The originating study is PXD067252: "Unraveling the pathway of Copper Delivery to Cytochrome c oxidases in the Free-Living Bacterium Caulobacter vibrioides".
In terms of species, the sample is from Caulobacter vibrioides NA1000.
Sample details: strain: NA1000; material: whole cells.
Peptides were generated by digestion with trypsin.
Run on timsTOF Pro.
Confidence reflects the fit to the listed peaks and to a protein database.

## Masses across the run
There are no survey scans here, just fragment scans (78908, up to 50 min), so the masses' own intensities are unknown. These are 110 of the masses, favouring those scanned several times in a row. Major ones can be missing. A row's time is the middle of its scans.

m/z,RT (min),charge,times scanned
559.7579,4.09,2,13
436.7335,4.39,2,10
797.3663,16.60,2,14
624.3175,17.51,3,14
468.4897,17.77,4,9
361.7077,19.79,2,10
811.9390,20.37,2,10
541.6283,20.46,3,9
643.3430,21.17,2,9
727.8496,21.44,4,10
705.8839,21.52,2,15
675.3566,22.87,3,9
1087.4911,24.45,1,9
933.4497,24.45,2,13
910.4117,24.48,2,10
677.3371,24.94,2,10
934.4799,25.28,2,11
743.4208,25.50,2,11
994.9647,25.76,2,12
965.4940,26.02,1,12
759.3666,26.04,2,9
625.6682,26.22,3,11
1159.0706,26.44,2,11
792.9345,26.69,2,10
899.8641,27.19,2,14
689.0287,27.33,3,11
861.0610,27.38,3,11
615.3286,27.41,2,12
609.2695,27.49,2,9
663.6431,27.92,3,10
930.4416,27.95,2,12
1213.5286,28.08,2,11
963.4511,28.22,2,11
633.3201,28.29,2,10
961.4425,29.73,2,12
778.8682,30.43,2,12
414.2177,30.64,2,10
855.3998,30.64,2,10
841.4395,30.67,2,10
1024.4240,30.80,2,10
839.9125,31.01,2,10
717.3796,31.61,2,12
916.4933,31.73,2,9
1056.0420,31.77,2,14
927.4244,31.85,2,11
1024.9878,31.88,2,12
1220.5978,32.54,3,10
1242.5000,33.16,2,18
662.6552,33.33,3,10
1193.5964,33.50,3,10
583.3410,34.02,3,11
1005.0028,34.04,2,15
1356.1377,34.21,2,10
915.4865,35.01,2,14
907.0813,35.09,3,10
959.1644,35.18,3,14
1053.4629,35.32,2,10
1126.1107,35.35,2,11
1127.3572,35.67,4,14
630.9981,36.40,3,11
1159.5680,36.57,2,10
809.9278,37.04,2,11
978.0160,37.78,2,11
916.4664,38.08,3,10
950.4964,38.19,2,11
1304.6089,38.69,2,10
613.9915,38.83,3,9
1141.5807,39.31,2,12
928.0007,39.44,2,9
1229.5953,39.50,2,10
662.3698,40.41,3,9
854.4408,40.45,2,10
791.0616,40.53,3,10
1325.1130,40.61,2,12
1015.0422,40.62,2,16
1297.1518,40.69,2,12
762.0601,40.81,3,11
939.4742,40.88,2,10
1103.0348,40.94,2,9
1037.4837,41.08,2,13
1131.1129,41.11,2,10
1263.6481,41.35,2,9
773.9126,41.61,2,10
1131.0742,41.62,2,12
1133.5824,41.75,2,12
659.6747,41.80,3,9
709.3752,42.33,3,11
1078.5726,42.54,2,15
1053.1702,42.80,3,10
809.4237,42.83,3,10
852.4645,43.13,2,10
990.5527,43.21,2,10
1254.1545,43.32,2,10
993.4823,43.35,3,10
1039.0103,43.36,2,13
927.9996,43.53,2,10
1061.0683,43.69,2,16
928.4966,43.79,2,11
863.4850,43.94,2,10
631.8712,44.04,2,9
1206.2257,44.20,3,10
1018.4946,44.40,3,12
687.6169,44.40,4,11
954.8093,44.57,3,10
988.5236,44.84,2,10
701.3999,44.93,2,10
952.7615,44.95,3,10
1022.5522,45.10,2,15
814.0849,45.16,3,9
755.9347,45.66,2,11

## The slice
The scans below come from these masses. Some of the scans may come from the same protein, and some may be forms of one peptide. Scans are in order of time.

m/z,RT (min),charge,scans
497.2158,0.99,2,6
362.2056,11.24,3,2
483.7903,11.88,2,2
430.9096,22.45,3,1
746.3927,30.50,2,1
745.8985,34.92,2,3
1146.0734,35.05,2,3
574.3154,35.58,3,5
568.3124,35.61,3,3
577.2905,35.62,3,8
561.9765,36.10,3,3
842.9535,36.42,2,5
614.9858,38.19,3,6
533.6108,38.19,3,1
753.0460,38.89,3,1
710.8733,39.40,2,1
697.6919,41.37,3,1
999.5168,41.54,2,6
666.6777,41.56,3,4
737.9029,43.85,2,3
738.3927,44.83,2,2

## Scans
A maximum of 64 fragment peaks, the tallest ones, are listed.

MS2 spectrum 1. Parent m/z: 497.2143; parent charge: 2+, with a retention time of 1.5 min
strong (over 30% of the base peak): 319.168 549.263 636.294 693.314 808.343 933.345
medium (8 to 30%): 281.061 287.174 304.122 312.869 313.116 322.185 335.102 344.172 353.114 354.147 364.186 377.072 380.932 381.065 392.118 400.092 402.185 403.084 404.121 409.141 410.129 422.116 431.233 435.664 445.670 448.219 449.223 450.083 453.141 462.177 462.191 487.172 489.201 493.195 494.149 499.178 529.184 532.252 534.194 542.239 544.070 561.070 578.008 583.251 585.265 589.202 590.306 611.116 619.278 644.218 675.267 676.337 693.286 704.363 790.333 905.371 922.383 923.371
Top candidate: ANN(+0.98)GSTEGSR (98%)
From: ATP synthase subunit beta (atpD, Q9A2V9)
Ion assignments: 808.34 is y8; 549.26 is y5; 693.31 is y7; 319.17 is y3; 636.29 is y6; 448.22 is y4; 922.38 is y9; 790.33 is y8-H2O; 619.28 is y6-NH3; 675.27 is b7; 529.18 is b6-NH3; 905.37 is y9-NH3

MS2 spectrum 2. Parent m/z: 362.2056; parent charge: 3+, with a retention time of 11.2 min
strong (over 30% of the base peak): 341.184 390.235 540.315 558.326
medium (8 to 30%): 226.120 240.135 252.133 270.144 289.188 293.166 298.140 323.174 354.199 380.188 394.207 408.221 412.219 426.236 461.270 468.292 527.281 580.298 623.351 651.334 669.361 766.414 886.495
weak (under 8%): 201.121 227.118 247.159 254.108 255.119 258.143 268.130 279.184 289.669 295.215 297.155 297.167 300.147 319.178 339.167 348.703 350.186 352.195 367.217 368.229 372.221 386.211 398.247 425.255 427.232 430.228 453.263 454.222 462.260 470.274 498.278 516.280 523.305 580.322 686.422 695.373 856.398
Top candidate: TPAEKPATAAK (99%)
From: ATP synthase subunit beta (atpD, Q9A2V9)
Ion assignments: 558.33 is y6; 390.24 is y4; 341.18 is PATA internal; 540.32 is y6-H2O; 412.22 is PATAA internal; 461.27 is y5; 270.14 is b3; 298.14 is PAE internal; 289.19 is y3; 252.13 is b3-H2O; 426.24 is PAEK internal; 527.28 is b5; 886.50 is y9; 695.37 is b7; 686.42 is y7; 372.22 is y4-H2O; 201.12 is y2-NH3

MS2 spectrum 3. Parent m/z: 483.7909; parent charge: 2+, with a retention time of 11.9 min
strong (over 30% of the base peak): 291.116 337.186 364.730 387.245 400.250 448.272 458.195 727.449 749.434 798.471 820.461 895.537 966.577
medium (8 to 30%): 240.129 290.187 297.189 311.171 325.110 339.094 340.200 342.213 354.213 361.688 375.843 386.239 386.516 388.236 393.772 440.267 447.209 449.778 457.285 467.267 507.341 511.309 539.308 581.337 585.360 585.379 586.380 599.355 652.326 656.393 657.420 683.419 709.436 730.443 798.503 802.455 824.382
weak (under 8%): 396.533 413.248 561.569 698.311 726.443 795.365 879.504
Top candidate: APAAAKAPAAK (99%)
From: ATP synthase subunit beta (atpD, Q9A2V9)
Ion assignments: 895.54 is y10; 448.27 is y10++; 966.58 is precursor; 727.45 is y8; 749.43 is b9; 820.46 is b10; 798.47 is y9; 457.29 is y5; 342.21 is AAAK internal; 386.24 is y4; 802.46 is b10-H2O; 581.34 is b7; 585.38 is y6; 311.17 is b4

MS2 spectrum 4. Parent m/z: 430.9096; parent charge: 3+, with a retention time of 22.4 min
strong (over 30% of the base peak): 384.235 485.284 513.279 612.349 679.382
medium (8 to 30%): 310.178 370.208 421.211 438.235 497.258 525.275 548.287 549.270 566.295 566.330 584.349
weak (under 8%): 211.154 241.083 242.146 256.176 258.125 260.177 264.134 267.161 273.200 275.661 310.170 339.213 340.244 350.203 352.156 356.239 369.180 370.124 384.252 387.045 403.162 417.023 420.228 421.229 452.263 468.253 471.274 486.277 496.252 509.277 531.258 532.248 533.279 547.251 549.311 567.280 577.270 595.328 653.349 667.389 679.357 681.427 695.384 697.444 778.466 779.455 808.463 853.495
Top candidate: RVQEVLQQYK (99%)
From: ATP synthase subunit beta (atpD, Q9A2V9)
Ion assignments: 513.28 is b4; 485.28 is a4; 679.38 is y5; 612.35 is b5; 384.24 is b3; 584.35 is a5; 549.27 is y4-NH3; 438.24 is y3; 421.21 is y3-NH3; 566.30 is y4; 370.21 is LQQ internal; 548.29 is y4-H2O; 310.18 is y2; 256.18 is b2; 496.25 is b4-NH3; 356.24 is a3; 420.23 is y3-H2O; 595.33 is b5-NH3; 509.28 is y8-H2O++; 853.50 is b7

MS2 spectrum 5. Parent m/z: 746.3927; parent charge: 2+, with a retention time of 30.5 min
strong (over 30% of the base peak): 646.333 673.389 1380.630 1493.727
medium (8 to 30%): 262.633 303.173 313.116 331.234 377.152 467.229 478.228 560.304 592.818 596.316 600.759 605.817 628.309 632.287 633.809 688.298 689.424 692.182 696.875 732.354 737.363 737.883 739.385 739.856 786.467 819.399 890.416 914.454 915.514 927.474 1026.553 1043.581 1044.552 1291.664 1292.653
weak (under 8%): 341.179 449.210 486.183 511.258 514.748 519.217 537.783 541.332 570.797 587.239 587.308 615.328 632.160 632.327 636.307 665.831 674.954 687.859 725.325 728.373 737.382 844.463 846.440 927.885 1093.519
Top candidate: TVTM(+15.99)QELINN(+0.98)IAK (65%); or TVTM(+15.99)QELIN(+0.98)NIAK (35%)
The doubt is over which residue is modified.
From: ATP synthase subunit beta (atpD, Q9A2V9)
Ion assignments (first sequence): 646.33 is y11++; 673.39 is y6; 560.30 is y5; 915.51 is y8; 1026.55 is y9-NH3; 377.15 is TM(+15.99)Q internal; 914.45 is b8-H2O; 737.88 is precursor-NH3++; 1291.66 is y11; 786.47 is y7; 1043.58 is y9; 688.30 is b6-H2O; 819.40 is b7; 331.23 is y3; 737.38 is precursor-H2O++; 449.21 is b4

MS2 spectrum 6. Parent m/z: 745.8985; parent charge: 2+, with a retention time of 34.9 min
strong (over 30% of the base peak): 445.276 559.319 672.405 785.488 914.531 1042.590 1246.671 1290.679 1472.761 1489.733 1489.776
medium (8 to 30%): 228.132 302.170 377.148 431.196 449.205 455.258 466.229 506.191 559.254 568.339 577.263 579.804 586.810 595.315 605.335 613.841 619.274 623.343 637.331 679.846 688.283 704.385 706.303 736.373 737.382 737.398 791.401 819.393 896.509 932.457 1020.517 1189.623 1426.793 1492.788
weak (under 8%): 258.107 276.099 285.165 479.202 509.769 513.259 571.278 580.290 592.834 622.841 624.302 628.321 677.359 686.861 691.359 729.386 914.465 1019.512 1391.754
Top candidate: TVTM(+15.99)QELINNIAK (99%)
From: ATP synthase subunit beta (atpD, Q9A2V9)
Ion assignments: 1290.68 is y11; 785.49 is y7; 559.32 is y5; 1042.59 is y9; 914.53 is y8; 672.41 is y6; 445.28 is y4; 506.19 is TM(+15.99)QE internal; 595.32 is y10++; 586.81 is y10-NH3++; 377.15 is TM(+15.99)Q internal; 637.33 is y11-NH3++; 455.26 is LINN internal; 302.17 is b3; 577.26 is b5; 1189.62 is y10; 819.39 is b7; 431.20 is b4-H2O; 706.30 is b6; 737.38 is precursor-NH3++; 449.21 is b4; 559.25 is b5-H2O; 228.13 is IN internal; 896.51 is y8-H2O; 791.40 is a7; 914.47 is b8-H2O; 258.11 is QE internal; 686.86 is y12-NH3++; 276.10 is M(+15.99)Q internal

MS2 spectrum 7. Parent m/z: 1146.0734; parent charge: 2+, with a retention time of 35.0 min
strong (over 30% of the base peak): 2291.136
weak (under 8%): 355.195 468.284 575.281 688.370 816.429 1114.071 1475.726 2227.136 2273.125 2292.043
Top candidate: IPSAVGYQPTLATEM(+15.99)GNLQER (60%); or none of these (40%)
From: ATP synthase subunit beta (atpD, Q9A2V9), if the peptide is right
Ion assignments: 2291.14 is precursor; 816.43 is b8; 1114.07 is precursor-CH4SO++; 468.28 is b5; 688.37 is b7; 1475.73 is y13

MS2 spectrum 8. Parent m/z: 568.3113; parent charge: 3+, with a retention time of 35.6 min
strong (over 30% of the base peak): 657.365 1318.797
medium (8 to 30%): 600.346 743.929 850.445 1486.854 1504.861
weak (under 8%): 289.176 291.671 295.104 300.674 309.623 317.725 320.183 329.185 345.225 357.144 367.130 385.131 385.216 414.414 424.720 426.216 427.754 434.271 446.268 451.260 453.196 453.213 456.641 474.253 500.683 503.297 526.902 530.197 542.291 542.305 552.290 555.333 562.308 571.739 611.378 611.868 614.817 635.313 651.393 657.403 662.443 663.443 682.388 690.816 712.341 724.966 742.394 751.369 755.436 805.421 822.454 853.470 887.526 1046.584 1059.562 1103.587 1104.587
Top candidate: DTGE(-18.01)PIRVPVGPGTLGR (80%); or DT(-18.01)GEPIRVPVGPGTLGR (5%); or none of these (15%)
The doubt is over which residue is modified.
From: ATP synthase subunit beta (atpD, Q9A2V9)
Ion assignments (first sequence): 1318.80 is y13; 657.37 is y7; 1486.85 is y15; 850.45 is b8; 743.93 is y15++; 600.35 is y6; 474.25 is b9++; 751.37 is b7; 291.67 is y6-H2O++; 329.19 is y7++; 1104.59 is b11 isotope; 300.67 is y6++; 503.30 is y5; 1103.59 is b11; 651.39 is y13-NH3++; 367.13 is b4-H2O; 385.13 is b4; 562.31 is precursor-H2O+++; 552.29 is b11++; 611.38 is y12++; 320.18 is y7-H2O++; 446.27 is y4; 345.23 is y3

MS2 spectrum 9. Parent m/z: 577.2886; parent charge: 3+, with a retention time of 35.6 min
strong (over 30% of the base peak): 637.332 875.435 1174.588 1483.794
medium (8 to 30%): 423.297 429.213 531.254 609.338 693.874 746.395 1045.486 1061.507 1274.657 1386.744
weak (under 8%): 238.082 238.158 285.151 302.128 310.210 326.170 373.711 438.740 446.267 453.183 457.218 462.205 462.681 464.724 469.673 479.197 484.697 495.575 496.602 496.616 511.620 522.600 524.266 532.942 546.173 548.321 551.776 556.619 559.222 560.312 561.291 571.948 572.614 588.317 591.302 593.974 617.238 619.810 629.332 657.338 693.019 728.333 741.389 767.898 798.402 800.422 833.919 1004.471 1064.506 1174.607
Top candidate: MDPLVIGEEHYTVAR (99%)
From: ATP synthase subunit beta (atpD, Q9A2V9)
Ion assignments: 1483.79 is y13; 637.33 is y11++; 1174.59 is y10; 875.44 is y7; 531.25 is y9++; 1061.51 is y9; 746.40 is y6; 1386.74 is y12; 609.34 is y5; 423.30 is PLVI internal; 693.87 is y12++; 429.21 is y7-H2O++; 326.17 is DPL internal; 1004.47 is y8; 457.22 is b4; 446.27 is y4

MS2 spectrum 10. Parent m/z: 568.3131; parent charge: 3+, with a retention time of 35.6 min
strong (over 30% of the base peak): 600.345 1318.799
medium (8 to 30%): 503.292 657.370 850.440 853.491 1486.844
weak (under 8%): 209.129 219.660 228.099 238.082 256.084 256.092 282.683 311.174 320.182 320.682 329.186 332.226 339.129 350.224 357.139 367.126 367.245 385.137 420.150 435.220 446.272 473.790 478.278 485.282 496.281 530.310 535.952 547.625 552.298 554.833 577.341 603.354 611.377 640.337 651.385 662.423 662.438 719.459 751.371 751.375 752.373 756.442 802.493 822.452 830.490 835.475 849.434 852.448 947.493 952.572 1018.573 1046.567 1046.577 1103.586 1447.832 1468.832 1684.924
Top candidate: DT(-18.01)GEPIRVPVGPGTLGR (55%); or D(-18.01)TGEPIRVPVGPGTLGR (30%); or none of these (15%)
The doubt is over which residue is modified.
From: ATP synthase subunit beta (atpD, Q9A2V9)
Ion assignments (first sequence): 1318.80 is y13; 600.35 is y6; 657.37 is y7; 503.29 is y5; 1486.84 is y15-H2O; 850.44 is b8; 853.49 is y9; 947.49 is b9; 662.44 is PIRVPV internal; 1046.57 is b10; 1103.59 is b11; 756.44 is y8; 385.14 is b4; 611.38 is y12++; 256.09 is b3; 329.19 is y7++; 952.57 is y10; 1447.83 is y14; 822.45 is a8; 751.38 is b7; 357.14 is a4; 320.18 is y7-H2O++; 554.83 is y11++; 367.25 is PIR internal; 552.30 is b11++; 367.13 is b4-H2O; 446.27 is y4; 238.08 is b3-H2O; 651.39 is y13-NH3++; 228.10 is a3; 1018.57 is a10; 485.28 is y5-H2O; 835.48 is y9-H2O; 311.17 is VGPG internal; 640.34 is y7-NH3

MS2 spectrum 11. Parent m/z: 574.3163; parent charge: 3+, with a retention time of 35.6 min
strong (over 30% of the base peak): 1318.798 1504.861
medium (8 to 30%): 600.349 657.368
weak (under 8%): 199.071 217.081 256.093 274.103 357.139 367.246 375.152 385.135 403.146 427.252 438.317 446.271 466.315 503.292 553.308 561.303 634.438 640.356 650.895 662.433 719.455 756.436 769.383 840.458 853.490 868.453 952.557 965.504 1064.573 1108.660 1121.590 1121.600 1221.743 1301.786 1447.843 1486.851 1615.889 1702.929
Top candidate: DTGEPIRVPVGPGTLGR (99%)
From: ATP synthase subunit beta (atpD, Q9A2V9)
Ion assignments: 1318.80 is y13; 1504.86 is y15; 657.37 is y7; 600.35 is y6; 503.29 is y5; 853.49 is y9; 1447.84 is y14; 403.15 is b4; 868.45 is b8; 256.09 is b3-H2O; 662.43 is PIRVPV internal; 1064.57 is b10; 1486.85 is y15-H2O; 375.15 is a4; 427.25 is y9++; 650.90 is y13-H2O++; 769.38 is b7; 756.44 is y8; 1221.74 is y12; 1108.66 is y11; 385.14 is b4-H2O; 274.10 is b3; 367.25 is PIR internal; 965.50 is b9; 1121.60 is b11; 840.46 is a8; 199.07 is b2-H2O; 952.56 is y10; 217.08 is b2; 446.27 is y4; 466.32 is PIRV internal; 561.30 is b11++

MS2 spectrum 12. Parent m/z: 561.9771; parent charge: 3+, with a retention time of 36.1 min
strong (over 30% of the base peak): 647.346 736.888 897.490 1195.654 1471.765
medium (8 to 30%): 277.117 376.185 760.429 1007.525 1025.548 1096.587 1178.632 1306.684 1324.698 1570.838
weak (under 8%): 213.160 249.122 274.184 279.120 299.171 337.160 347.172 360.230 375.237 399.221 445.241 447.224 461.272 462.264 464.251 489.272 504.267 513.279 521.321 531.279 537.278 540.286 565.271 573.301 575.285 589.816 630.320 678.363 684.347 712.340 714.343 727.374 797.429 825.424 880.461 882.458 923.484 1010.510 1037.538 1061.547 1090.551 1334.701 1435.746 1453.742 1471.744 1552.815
Top candidate: LVFEVAQHLGQSTVR (99%)
From: ATP synthase subunit beta (atpD, Q9A2V9)
Ion assignments: 1471.77 is y13; 1195.65 is y11; 647.35 is y6; 897.49 is y8; 1096.59 is y10; 760.43 is y7; 1324.70 is y12; 1570.84 is y14; 277.12 is FE internal; 1306.68 is y12-H2O; 376.19 is VFE internal; 1025.55 is y9; 1007.53 is y9-H2O; 1178.63 is y11-NH3; 1453.74 is y13-H2O; 447.22 is FEVA internal; 462.26 is y4; 249.12 is FE-CO internal; 504.27 is y9-H2O++; 513.28 is y9++; 589.82 is y11-NH3++; 727.37 is y13-H2O++; 360.23 is b3; 337.16 is AQH internal; 489.27 is b4; 445.24 is y4-NH3; 213.16 is b2; 573.30 is y5-NH3; 1552.82 is y14-H2O; 274.18 is y2; 461.27 is a4; 540.29 is y10-NH3++; 880.46 is y8-NH3; 630.32 is y6-NH3; 375.24 is y3; 299.17 is VAQ internal

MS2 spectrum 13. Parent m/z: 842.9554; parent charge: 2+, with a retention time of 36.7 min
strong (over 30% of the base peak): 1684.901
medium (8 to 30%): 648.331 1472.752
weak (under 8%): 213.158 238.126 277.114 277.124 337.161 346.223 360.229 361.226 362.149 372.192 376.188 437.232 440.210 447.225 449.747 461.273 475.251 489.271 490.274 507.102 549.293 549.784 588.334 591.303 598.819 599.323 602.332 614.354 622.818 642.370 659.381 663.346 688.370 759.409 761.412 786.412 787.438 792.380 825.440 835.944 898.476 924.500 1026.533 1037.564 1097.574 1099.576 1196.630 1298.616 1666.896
Relative to scan 12, this peptide measures about 0.99 Da heavier. Shared peaks include scan 12's b2, b3 and b4. Shifted by that mass: scan 12's y6 to 648.33, y7 to 761.41, y8 to 898.48, y9 to 1026.53, y10 to 1097.57.
Top candidate: LVFEVAQHLGQ(+0.98)STVR (95%)
From: ATP synthase subunit beta (atpD, Q9A2V9)
Ion assignments: 1684.90 is precursor; 1472.75 is y13; 648.33 is y6; 898.48 is y8; 1026.53 is y9; 761.41 is y7; 461.27 is a4; 376.19 is VFE internal; 1097.57 is y10; 489.27 is b4; 591.30 is y5; 1037.56 is b9; 787.44 is b7; 588.33 is b5; 599.32 is y11++ isotope; 1196.63 is y11; 924.50 is b8; 337.16 is AQH internal; 360.23 is b3; 598.82 is y11++; 659.38 is b6; 447.23 is FEVA internal; 663.35 is y12++; 549.29 is y10++; 786.41 is y14++; 449.75 is y8++; 213.16 is b2

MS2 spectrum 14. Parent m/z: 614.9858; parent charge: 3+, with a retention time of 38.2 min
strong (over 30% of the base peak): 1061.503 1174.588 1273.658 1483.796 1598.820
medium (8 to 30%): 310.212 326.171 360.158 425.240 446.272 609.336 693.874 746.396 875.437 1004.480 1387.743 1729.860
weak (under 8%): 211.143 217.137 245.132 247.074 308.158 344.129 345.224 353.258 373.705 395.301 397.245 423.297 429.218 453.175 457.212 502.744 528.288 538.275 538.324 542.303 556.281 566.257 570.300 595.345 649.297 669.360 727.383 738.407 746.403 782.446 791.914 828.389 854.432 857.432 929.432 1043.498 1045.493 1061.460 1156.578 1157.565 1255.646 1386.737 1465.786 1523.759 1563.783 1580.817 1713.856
Compared with scan 9, this peptide measures about 113.09 Da heavier. The peaks in common include scan 9's y6, y7, y8, y9, y10, y12, y12++ and y13. Shifted by that mass: scan 9's b4 to 570.30 (b5 here).
Top candidate: IMDPLVIGEEHYTVAR (99%)
From: ATP synthase subunit beta (atpD, Q9A2V9)
Ion assignments: 1483.80 is y13; 1174.59 is y10; 1061.50 is y9; 1273.66 is y11; 1598.82 is y14; 326.17 is DPL internal; 425.24 is DPLV internal; 1729.86 is y15; 609.34 is y5; 746.40 is y6; 875.44 is y7; 310.21 is PLV internal; 1004.48 is y8; 446.27 is y4; 360.16 is b3; 693.87 is y12++; 217.14 is a2; 457.21 is b4; 429.22 is y7-H2O++; 1043.50 is y9-H2O; 669.36 is b6; 857.43 is y7-H2O; 245.13 is b2; 423.30 is PLVI internal; 1465.79 is y13-H2O; 373.71 is y6++; 1580.82 is y14-H2O; 211.14 is PL internal; 502.74 is y8++; 1156.58 is y10-H2O; 345.22 is y3; 344.13 is MDP internal; 570.30 is b5; 453.18 is GEEH internal; 542.30 is a5; 247.07 is MD internal; 782.45 is b7; 1386.74 is y12; 1157.57 is y10-NH3; 1255.65 is y11-H2O

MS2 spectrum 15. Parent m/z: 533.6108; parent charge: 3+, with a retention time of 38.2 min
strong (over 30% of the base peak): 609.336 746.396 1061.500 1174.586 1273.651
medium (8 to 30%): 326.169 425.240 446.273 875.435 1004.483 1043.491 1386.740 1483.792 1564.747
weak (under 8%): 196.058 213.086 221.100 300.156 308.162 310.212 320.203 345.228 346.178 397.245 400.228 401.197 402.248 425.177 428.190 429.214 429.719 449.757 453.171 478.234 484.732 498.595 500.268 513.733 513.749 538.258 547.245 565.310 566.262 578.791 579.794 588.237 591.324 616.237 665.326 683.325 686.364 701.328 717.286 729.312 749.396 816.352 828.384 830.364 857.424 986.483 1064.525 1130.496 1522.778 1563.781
Relative to scan 9, this peptide measures about 131.03 Da lighter. The peaks in common include scan 9's y5, y6, y7, y8, y9, y10, y12 and y13.
Top candidate: DPLVIGEEHYTVAR (99%)
From: ATP synthase subunit beta (atpD, Q9A2V9)
Ion assignments: 1061.50 is y9; 1174.59 is y10; 609.34 is y5; 1273.65 is y11; 746.40 is y6; 446.27 is y4; 326.17 is b3; 1386.74 is y12; 875.44 is y7; 1043.49 is y9-H2O; 1483.79 is y13; 1004.48 is y8; 425.24 is b4; 453.17 is GEEH internal; 308.16 is b3-H2O; 213.09 is b2; 857.42 is y7-H2O; 397.25 is a4; 345.23 is y3; 591.32 is y5-H2O; 578.79 is y10-H2O++; 310.21 is PLV internal; 300.16 is IGE internal; 429.21 is y7-H2O++

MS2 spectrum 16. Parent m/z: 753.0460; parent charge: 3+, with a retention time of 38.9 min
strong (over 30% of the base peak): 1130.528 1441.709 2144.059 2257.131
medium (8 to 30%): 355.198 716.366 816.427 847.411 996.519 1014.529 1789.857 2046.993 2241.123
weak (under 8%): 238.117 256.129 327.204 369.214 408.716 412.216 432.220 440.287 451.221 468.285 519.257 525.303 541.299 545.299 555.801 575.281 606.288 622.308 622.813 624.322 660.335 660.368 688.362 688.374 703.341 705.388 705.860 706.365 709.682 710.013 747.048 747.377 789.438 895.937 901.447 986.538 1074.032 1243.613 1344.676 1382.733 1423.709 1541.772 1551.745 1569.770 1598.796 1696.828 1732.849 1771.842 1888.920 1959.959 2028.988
Top candidate: IPSAVGYQPTLAT(-18.01)EMGNLQER (60%); or IPSAVGYQPTLATE(-18.01)MGNLQER (25%)
The doubt is over which residue is modified.
From: ATP synthase subunit beta (atpD, Q9A2V9)
Ion assignments (first sequence): 2257.13 is precursor; 2144.06 is y20; 1130.53 is y10; 1441.71 is y13; 716.37 is y6; 816.43 is b8; 2046.99 is y19; 1014.53 is b10; 996.52 is b10-H2O; 1789.86 is y16; 355.20 is PSAV internal; 847.41 is y7; 468.29 is b5; 1243.61 is y11; 1888.92 is y17; 1551.75 is y14-H2O; 622.81 is y11++ isotope; 622.31 is y11++; 747.38 is precursor-NH3+++; 369.21 is b4; 440.29 is a5; 1569.77 is y14; 525.30 is b6; 688.36 is b7; 575.28 is PSAVGY internal; 432.22 is y3; 747.05 is precursor-H2O+++; 1541.77 is b15; 986.54 is a10; 2028.99 is y19-H2O; 1732.85 is y15; 660.37 is a7; 238.12 is PSA-H2O internal; 545.30 is y4; 1771.84 is y16-H2O; 1344.68 is y12; 256.13 is PSA internal; 1598.80 is b16; 412.22 is PSAVG internal; 1959.96 is y18; 1423.71 is y13-H2O

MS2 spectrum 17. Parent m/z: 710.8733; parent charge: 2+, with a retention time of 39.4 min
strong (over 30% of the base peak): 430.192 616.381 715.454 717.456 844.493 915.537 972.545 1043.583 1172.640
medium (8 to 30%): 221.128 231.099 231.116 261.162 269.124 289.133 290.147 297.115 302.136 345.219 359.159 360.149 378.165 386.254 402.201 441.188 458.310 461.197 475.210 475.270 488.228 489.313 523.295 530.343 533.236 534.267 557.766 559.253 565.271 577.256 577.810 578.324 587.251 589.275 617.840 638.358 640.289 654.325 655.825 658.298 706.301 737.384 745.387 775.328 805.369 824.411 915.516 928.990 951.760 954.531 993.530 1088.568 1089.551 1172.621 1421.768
Top candidate: FTQ(+0.98)AGAEVSALLGR (99%)
From: ATP synthase subunit beta (atpD, Q9A2V9)
Ion assignments: 972.55 is y10; 844.49 is y8; 1043.58 is y11; 616.38 is y6; 715.45 is y7; 221.13 is a2; 458.31 is y4; 915.52 is y9; 577.26 is b6; 559.25 is b6-H2O; 378.17 is b3; 302.14 is TQ(+0.98)A internal; 706.30 is b7; 1172.62 is y12; 577.81 is y12-H2O++; 954.53 is y10-H2O; 360.15 is b3-H2O; 231.10 is TQ(+0.98) internal; 231.12 is b2-H2O; 805.37 is b8; 345.22 is y3

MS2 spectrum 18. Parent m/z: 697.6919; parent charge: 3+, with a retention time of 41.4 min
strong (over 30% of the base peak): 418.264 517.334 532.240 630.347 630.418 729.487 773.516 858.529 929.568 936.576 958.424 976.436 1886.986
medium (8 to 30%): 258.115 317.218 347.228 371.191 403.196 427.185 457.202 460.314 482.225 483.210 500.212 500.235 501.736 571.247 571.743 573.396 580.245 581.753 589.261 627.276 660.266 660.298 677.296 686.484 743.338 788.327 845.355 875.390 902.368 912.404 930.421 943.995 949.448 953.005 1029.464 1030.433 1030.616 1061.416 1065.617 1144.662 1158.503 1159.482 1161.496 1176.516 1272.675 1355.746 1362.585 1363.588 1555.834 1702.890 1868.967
Top candidate: DAPSFAEQTNTAEVLVTGIK (99%)
From: ATP synthase subunit beta (atpD, Q9A2V9)
Ion assignments: 858.53 is y8; 630.42 is y6; 1886.99 is y18-H2O; 729.49 is y7; 929.57 is y9; 517.33 is y5; 418.26 is y4; 532.24 is PSFAE internal; 1030.62 is y10; 589.26 is b6; 660.30 is PSFAEQ internal; 317.22 is y3; 944.00 is y18-H2O++; 571.25 is b6-H2O; 1555.83 is y15-H2O; 953.01 is y18++; 500.21 is b5-H2O; 1355.75 is y13-H2O; 1144.66 is y11; 403.20 is APSF internal; 1363.59 is b13 isotope; 1362.59 is b13; 1702.89 is y16-H2O

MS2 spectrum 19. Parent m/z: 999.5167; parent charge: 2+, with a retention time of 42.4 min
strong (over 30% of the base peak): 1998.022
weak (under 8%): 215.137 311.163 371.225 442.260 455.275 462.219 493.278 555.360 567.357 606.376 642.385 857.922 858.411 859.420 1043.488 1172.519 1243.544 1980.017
Top candidate: VALTGLSIAEYFRDEEGK (90%)
From: ATP synthase subunit beta (atpD, Q9A2V9)
Ion assignments: 1998.02 is precursor; 555.36 is b6; 642.39 is b7; 462.22 is y4; 1243.54 is y10; 1043.49 is y8; 857.92 is y15++; 1172.52 is y9; 442.26 is b5

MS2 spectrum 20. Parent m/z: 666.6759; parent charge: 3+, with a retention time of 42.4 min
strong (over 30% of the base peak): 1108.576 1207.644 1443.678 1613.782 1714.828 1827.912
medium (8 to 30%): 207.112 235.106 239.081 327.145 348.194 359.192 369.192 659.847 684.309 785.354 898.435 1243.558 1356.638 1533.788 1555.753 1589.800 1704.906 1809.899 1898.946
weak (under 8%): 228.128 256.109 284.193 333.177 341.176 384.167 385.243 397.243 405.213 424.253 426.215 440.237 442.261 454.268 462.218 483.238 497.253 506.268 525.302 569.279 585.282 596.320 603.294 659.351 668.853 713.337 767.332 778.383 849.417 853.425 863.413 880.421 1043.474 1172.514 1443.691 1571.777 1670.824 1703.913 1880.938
The same neutral mass as scan 19, in a different charge state and at about the same time. The peaks in common include scan 19's b5, y4, y8, y9 and y10.
Top candidate: VALTGLSIAEYFRDEEGK (99%)
From: ATP synthase subunit beta (atpD, Q9A2V9)
Ion assignments: 1714.83 is y15; 1613.78 is y14; 1827.91 is y16; 1443.68 is y12; 1243.56 is y10; 1898.95 is y17; 1809.90 is y16-H2O; 359.19 is TGLS internal; 1356.64 is y11; 1172.51 is y9; 880.42 is y7; 462.22 is y4; 385.24 is b4; 1880.94 is y17-H2O; 713.34 is y12-H2O++; 333.18 is y3; 442.26 is b5; 284.19 is b3; 424.25 is b5-H2O; 1043.47 is y8

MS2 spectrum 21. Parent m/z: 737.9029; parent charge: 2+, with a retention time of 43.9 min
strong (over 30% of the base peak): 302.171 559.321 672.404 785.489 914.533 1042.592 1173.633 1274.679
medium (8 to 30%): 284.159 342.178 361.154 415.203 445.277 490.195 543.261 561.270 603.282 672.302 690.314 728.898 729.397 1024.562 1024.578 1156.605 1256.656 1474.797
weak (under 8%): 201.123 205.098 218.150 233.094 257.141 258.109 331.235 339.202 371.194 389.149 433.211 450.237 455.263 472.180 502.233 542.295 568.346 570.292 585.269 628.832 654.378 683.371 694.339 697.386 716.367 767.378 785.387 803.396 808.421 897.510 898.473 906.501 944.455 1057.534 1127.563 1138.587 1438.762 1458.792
Compared with scan 6, the neutral mass is about 15.99 Da lighter. Shared peaks include that scan's b3, y4, y5, y6, y7, y8 and y9. Moved by the same mass: scan 6's b4 to 433.21, b5 to 561.27, b6 to 690.31, b7 to 803.40, y10 to 1173.63.
Top candidate: TVTMQELINNIAK (99%)
From: ATP synthase subunit beta (atpD, Q9A2V9)
Ion assignments: 1042.59 is y9; 914.53 is y8; 559.32 is y5; 672.40 is y6; 1274.68 is y11; 785.49 is y7; 1173.63 is y10; 302.17 is b3; 1024.58 is y9-H2O; 284.16 is b3-H2O; 361.15 is TMQ internal; 445.28 is y4; 490.20 is TMQE internal; 1474.80 is precursor; 690.31 is b6; 561.27 is b5; 342.18 is INN internal; 415.20 is b4-H2O; 672.30 is b6-H2O; 729.40 is precursor-H2O++ isotope; 728.90 is precursor-H2O++; 1156.61 is y10-NH3; 543.26 is b5-H2O; 331.24 is y3; 433.21 is b4; 803.40 is b7; 542.30 is y5-NH3; 455.26 is LINN internal; 628.83 is y11-H2O++; 389.15 is MQE internal; 785.39 is b7-H2O; 371.19 is QEL internal; 897.51 is y8-NH3; 218.15 is y2; 898.47 is b8-H2O; 233.09 is TM internal; 201.12 is b2; 258.11 is QE internal; 502.23 is MQEL internal

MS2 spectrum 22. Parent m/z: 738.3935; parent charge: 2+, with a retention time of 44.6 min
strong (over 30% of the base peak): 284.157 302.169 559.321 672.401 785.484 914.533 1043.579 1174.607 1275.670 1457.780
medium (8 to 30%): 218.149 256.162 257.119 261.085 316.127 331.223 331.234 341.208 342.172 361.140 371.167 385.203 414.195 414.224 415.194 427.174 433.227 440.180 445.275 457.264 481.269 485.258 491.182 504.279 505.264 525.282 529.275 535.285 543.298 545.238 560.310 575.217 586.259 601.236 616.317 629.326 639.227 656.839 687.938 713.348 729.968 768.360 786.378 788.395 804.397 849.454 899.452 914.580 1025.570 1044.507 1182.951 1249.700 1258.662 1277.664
Compared with scan 21, this peptide measures about 0.98 Da heavier. Shared peaks include scan 21's b3, y2, y3, y4, y5, y6, y7 and y8. Moved by the same mass: that scan's y9 to 1043.58, y10 to 1174.61, y11 to 1275.67.
Top candidate: TVTMQ(+0.98)ELINNIAK (99%)
From: ATP synthase subunit beta (atpD, Q9A2V9)
Ion assignments: 672.40 is y6; 785.48 is y7; 914.53 is y8; 302.17 is b3; 559.32 is y5; 284.16 is b3-H2O; 1043.58 is y9; 1275.67 is y11; 1174.61 is y10; 445.28 is y4; 491.18 is TMQ(+0.98)E internal; 629.33 is y11-H2O++; 415.19 is b4-H2O; 1025.57 is y9-H2O; 899.45 is b8-H2O; 331.23 is y3; 218.15 is y2; 485.26 is Q(+0.98)ELI internal; 786.38 is b7-H2O

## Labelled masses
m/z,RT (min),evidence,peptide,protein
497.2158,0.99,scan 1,ANN(+0.98)GSTEGSR,atpD
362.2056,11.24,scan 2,TPAEKPATAAK,atpD
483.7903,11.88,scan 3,APAAAKAPAAK,atpD
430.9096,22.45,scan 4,RVQEVLQQYK,atpD
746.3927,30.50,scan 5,TVTM(+15.99)QELINN(+0.98)IAK (site uncertain),atpD
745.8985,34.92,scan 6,TVTM(+15.99)QELINNIAK,atpD
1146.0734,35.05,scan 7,IPSAVGYQPTLATEM(+15.99)GNLQER (uncertain),"atpD, if the peptide is right"
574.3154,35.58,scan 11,DTGEPIRVPVGPGTLGR,atpD
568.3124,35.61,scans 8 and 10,DTGE(-18.01)PIRVPVGPGTLGR (site uncertain),atpD
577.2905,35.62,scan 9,MDPLVIGEEHYTVAR,atpD
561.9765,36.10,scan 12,LVFEVAQHLGQSTVR,atpD
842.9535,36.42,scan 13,LVFEVAQHLGQ(+0.98)STVR,atpD
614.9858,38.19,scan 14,IMDPLVIGEEHYTVAR,atpD
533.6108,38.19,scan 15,DPLVIGEEHYTVAR,atpD
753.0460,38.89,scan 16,IPSAVGYQPTLAT(-18.01)EMGNLQER (site uncertain),atpD
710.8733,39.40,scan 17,FTQ(+0.98)AGAEVSALLGR,atpD
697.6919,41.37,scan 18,DAPSFAEQTNTAEVLVTGIK,atpD
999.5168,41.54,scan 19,VALTGLSIAEYFRDEEGK,atpD
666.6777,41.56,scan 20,VALTGLSIAEYFRDEEGK,atpD
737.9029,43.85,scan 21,TVTMQELINNIAK,atpD
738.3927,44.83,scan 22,TVTMQ(+0.98)ELINNIAK,atpD

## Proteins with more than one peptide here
- Scans 1, 2, 3, 4, 5, 6, 8, 9, 10, 11, 12, 13, 14, 15, 16, 17, 18, 19, 20, 21 and 22: 14 peptides of ATP synthase subunit beta (atpD, Q9A2V9). These scans cover residues 4-14, 32-42, 101-115, 133-149, 175-194, 219-231, 267-276, 294-311, 323-357 and 419-444 of its 539 residues. Scan 7 may belong here too.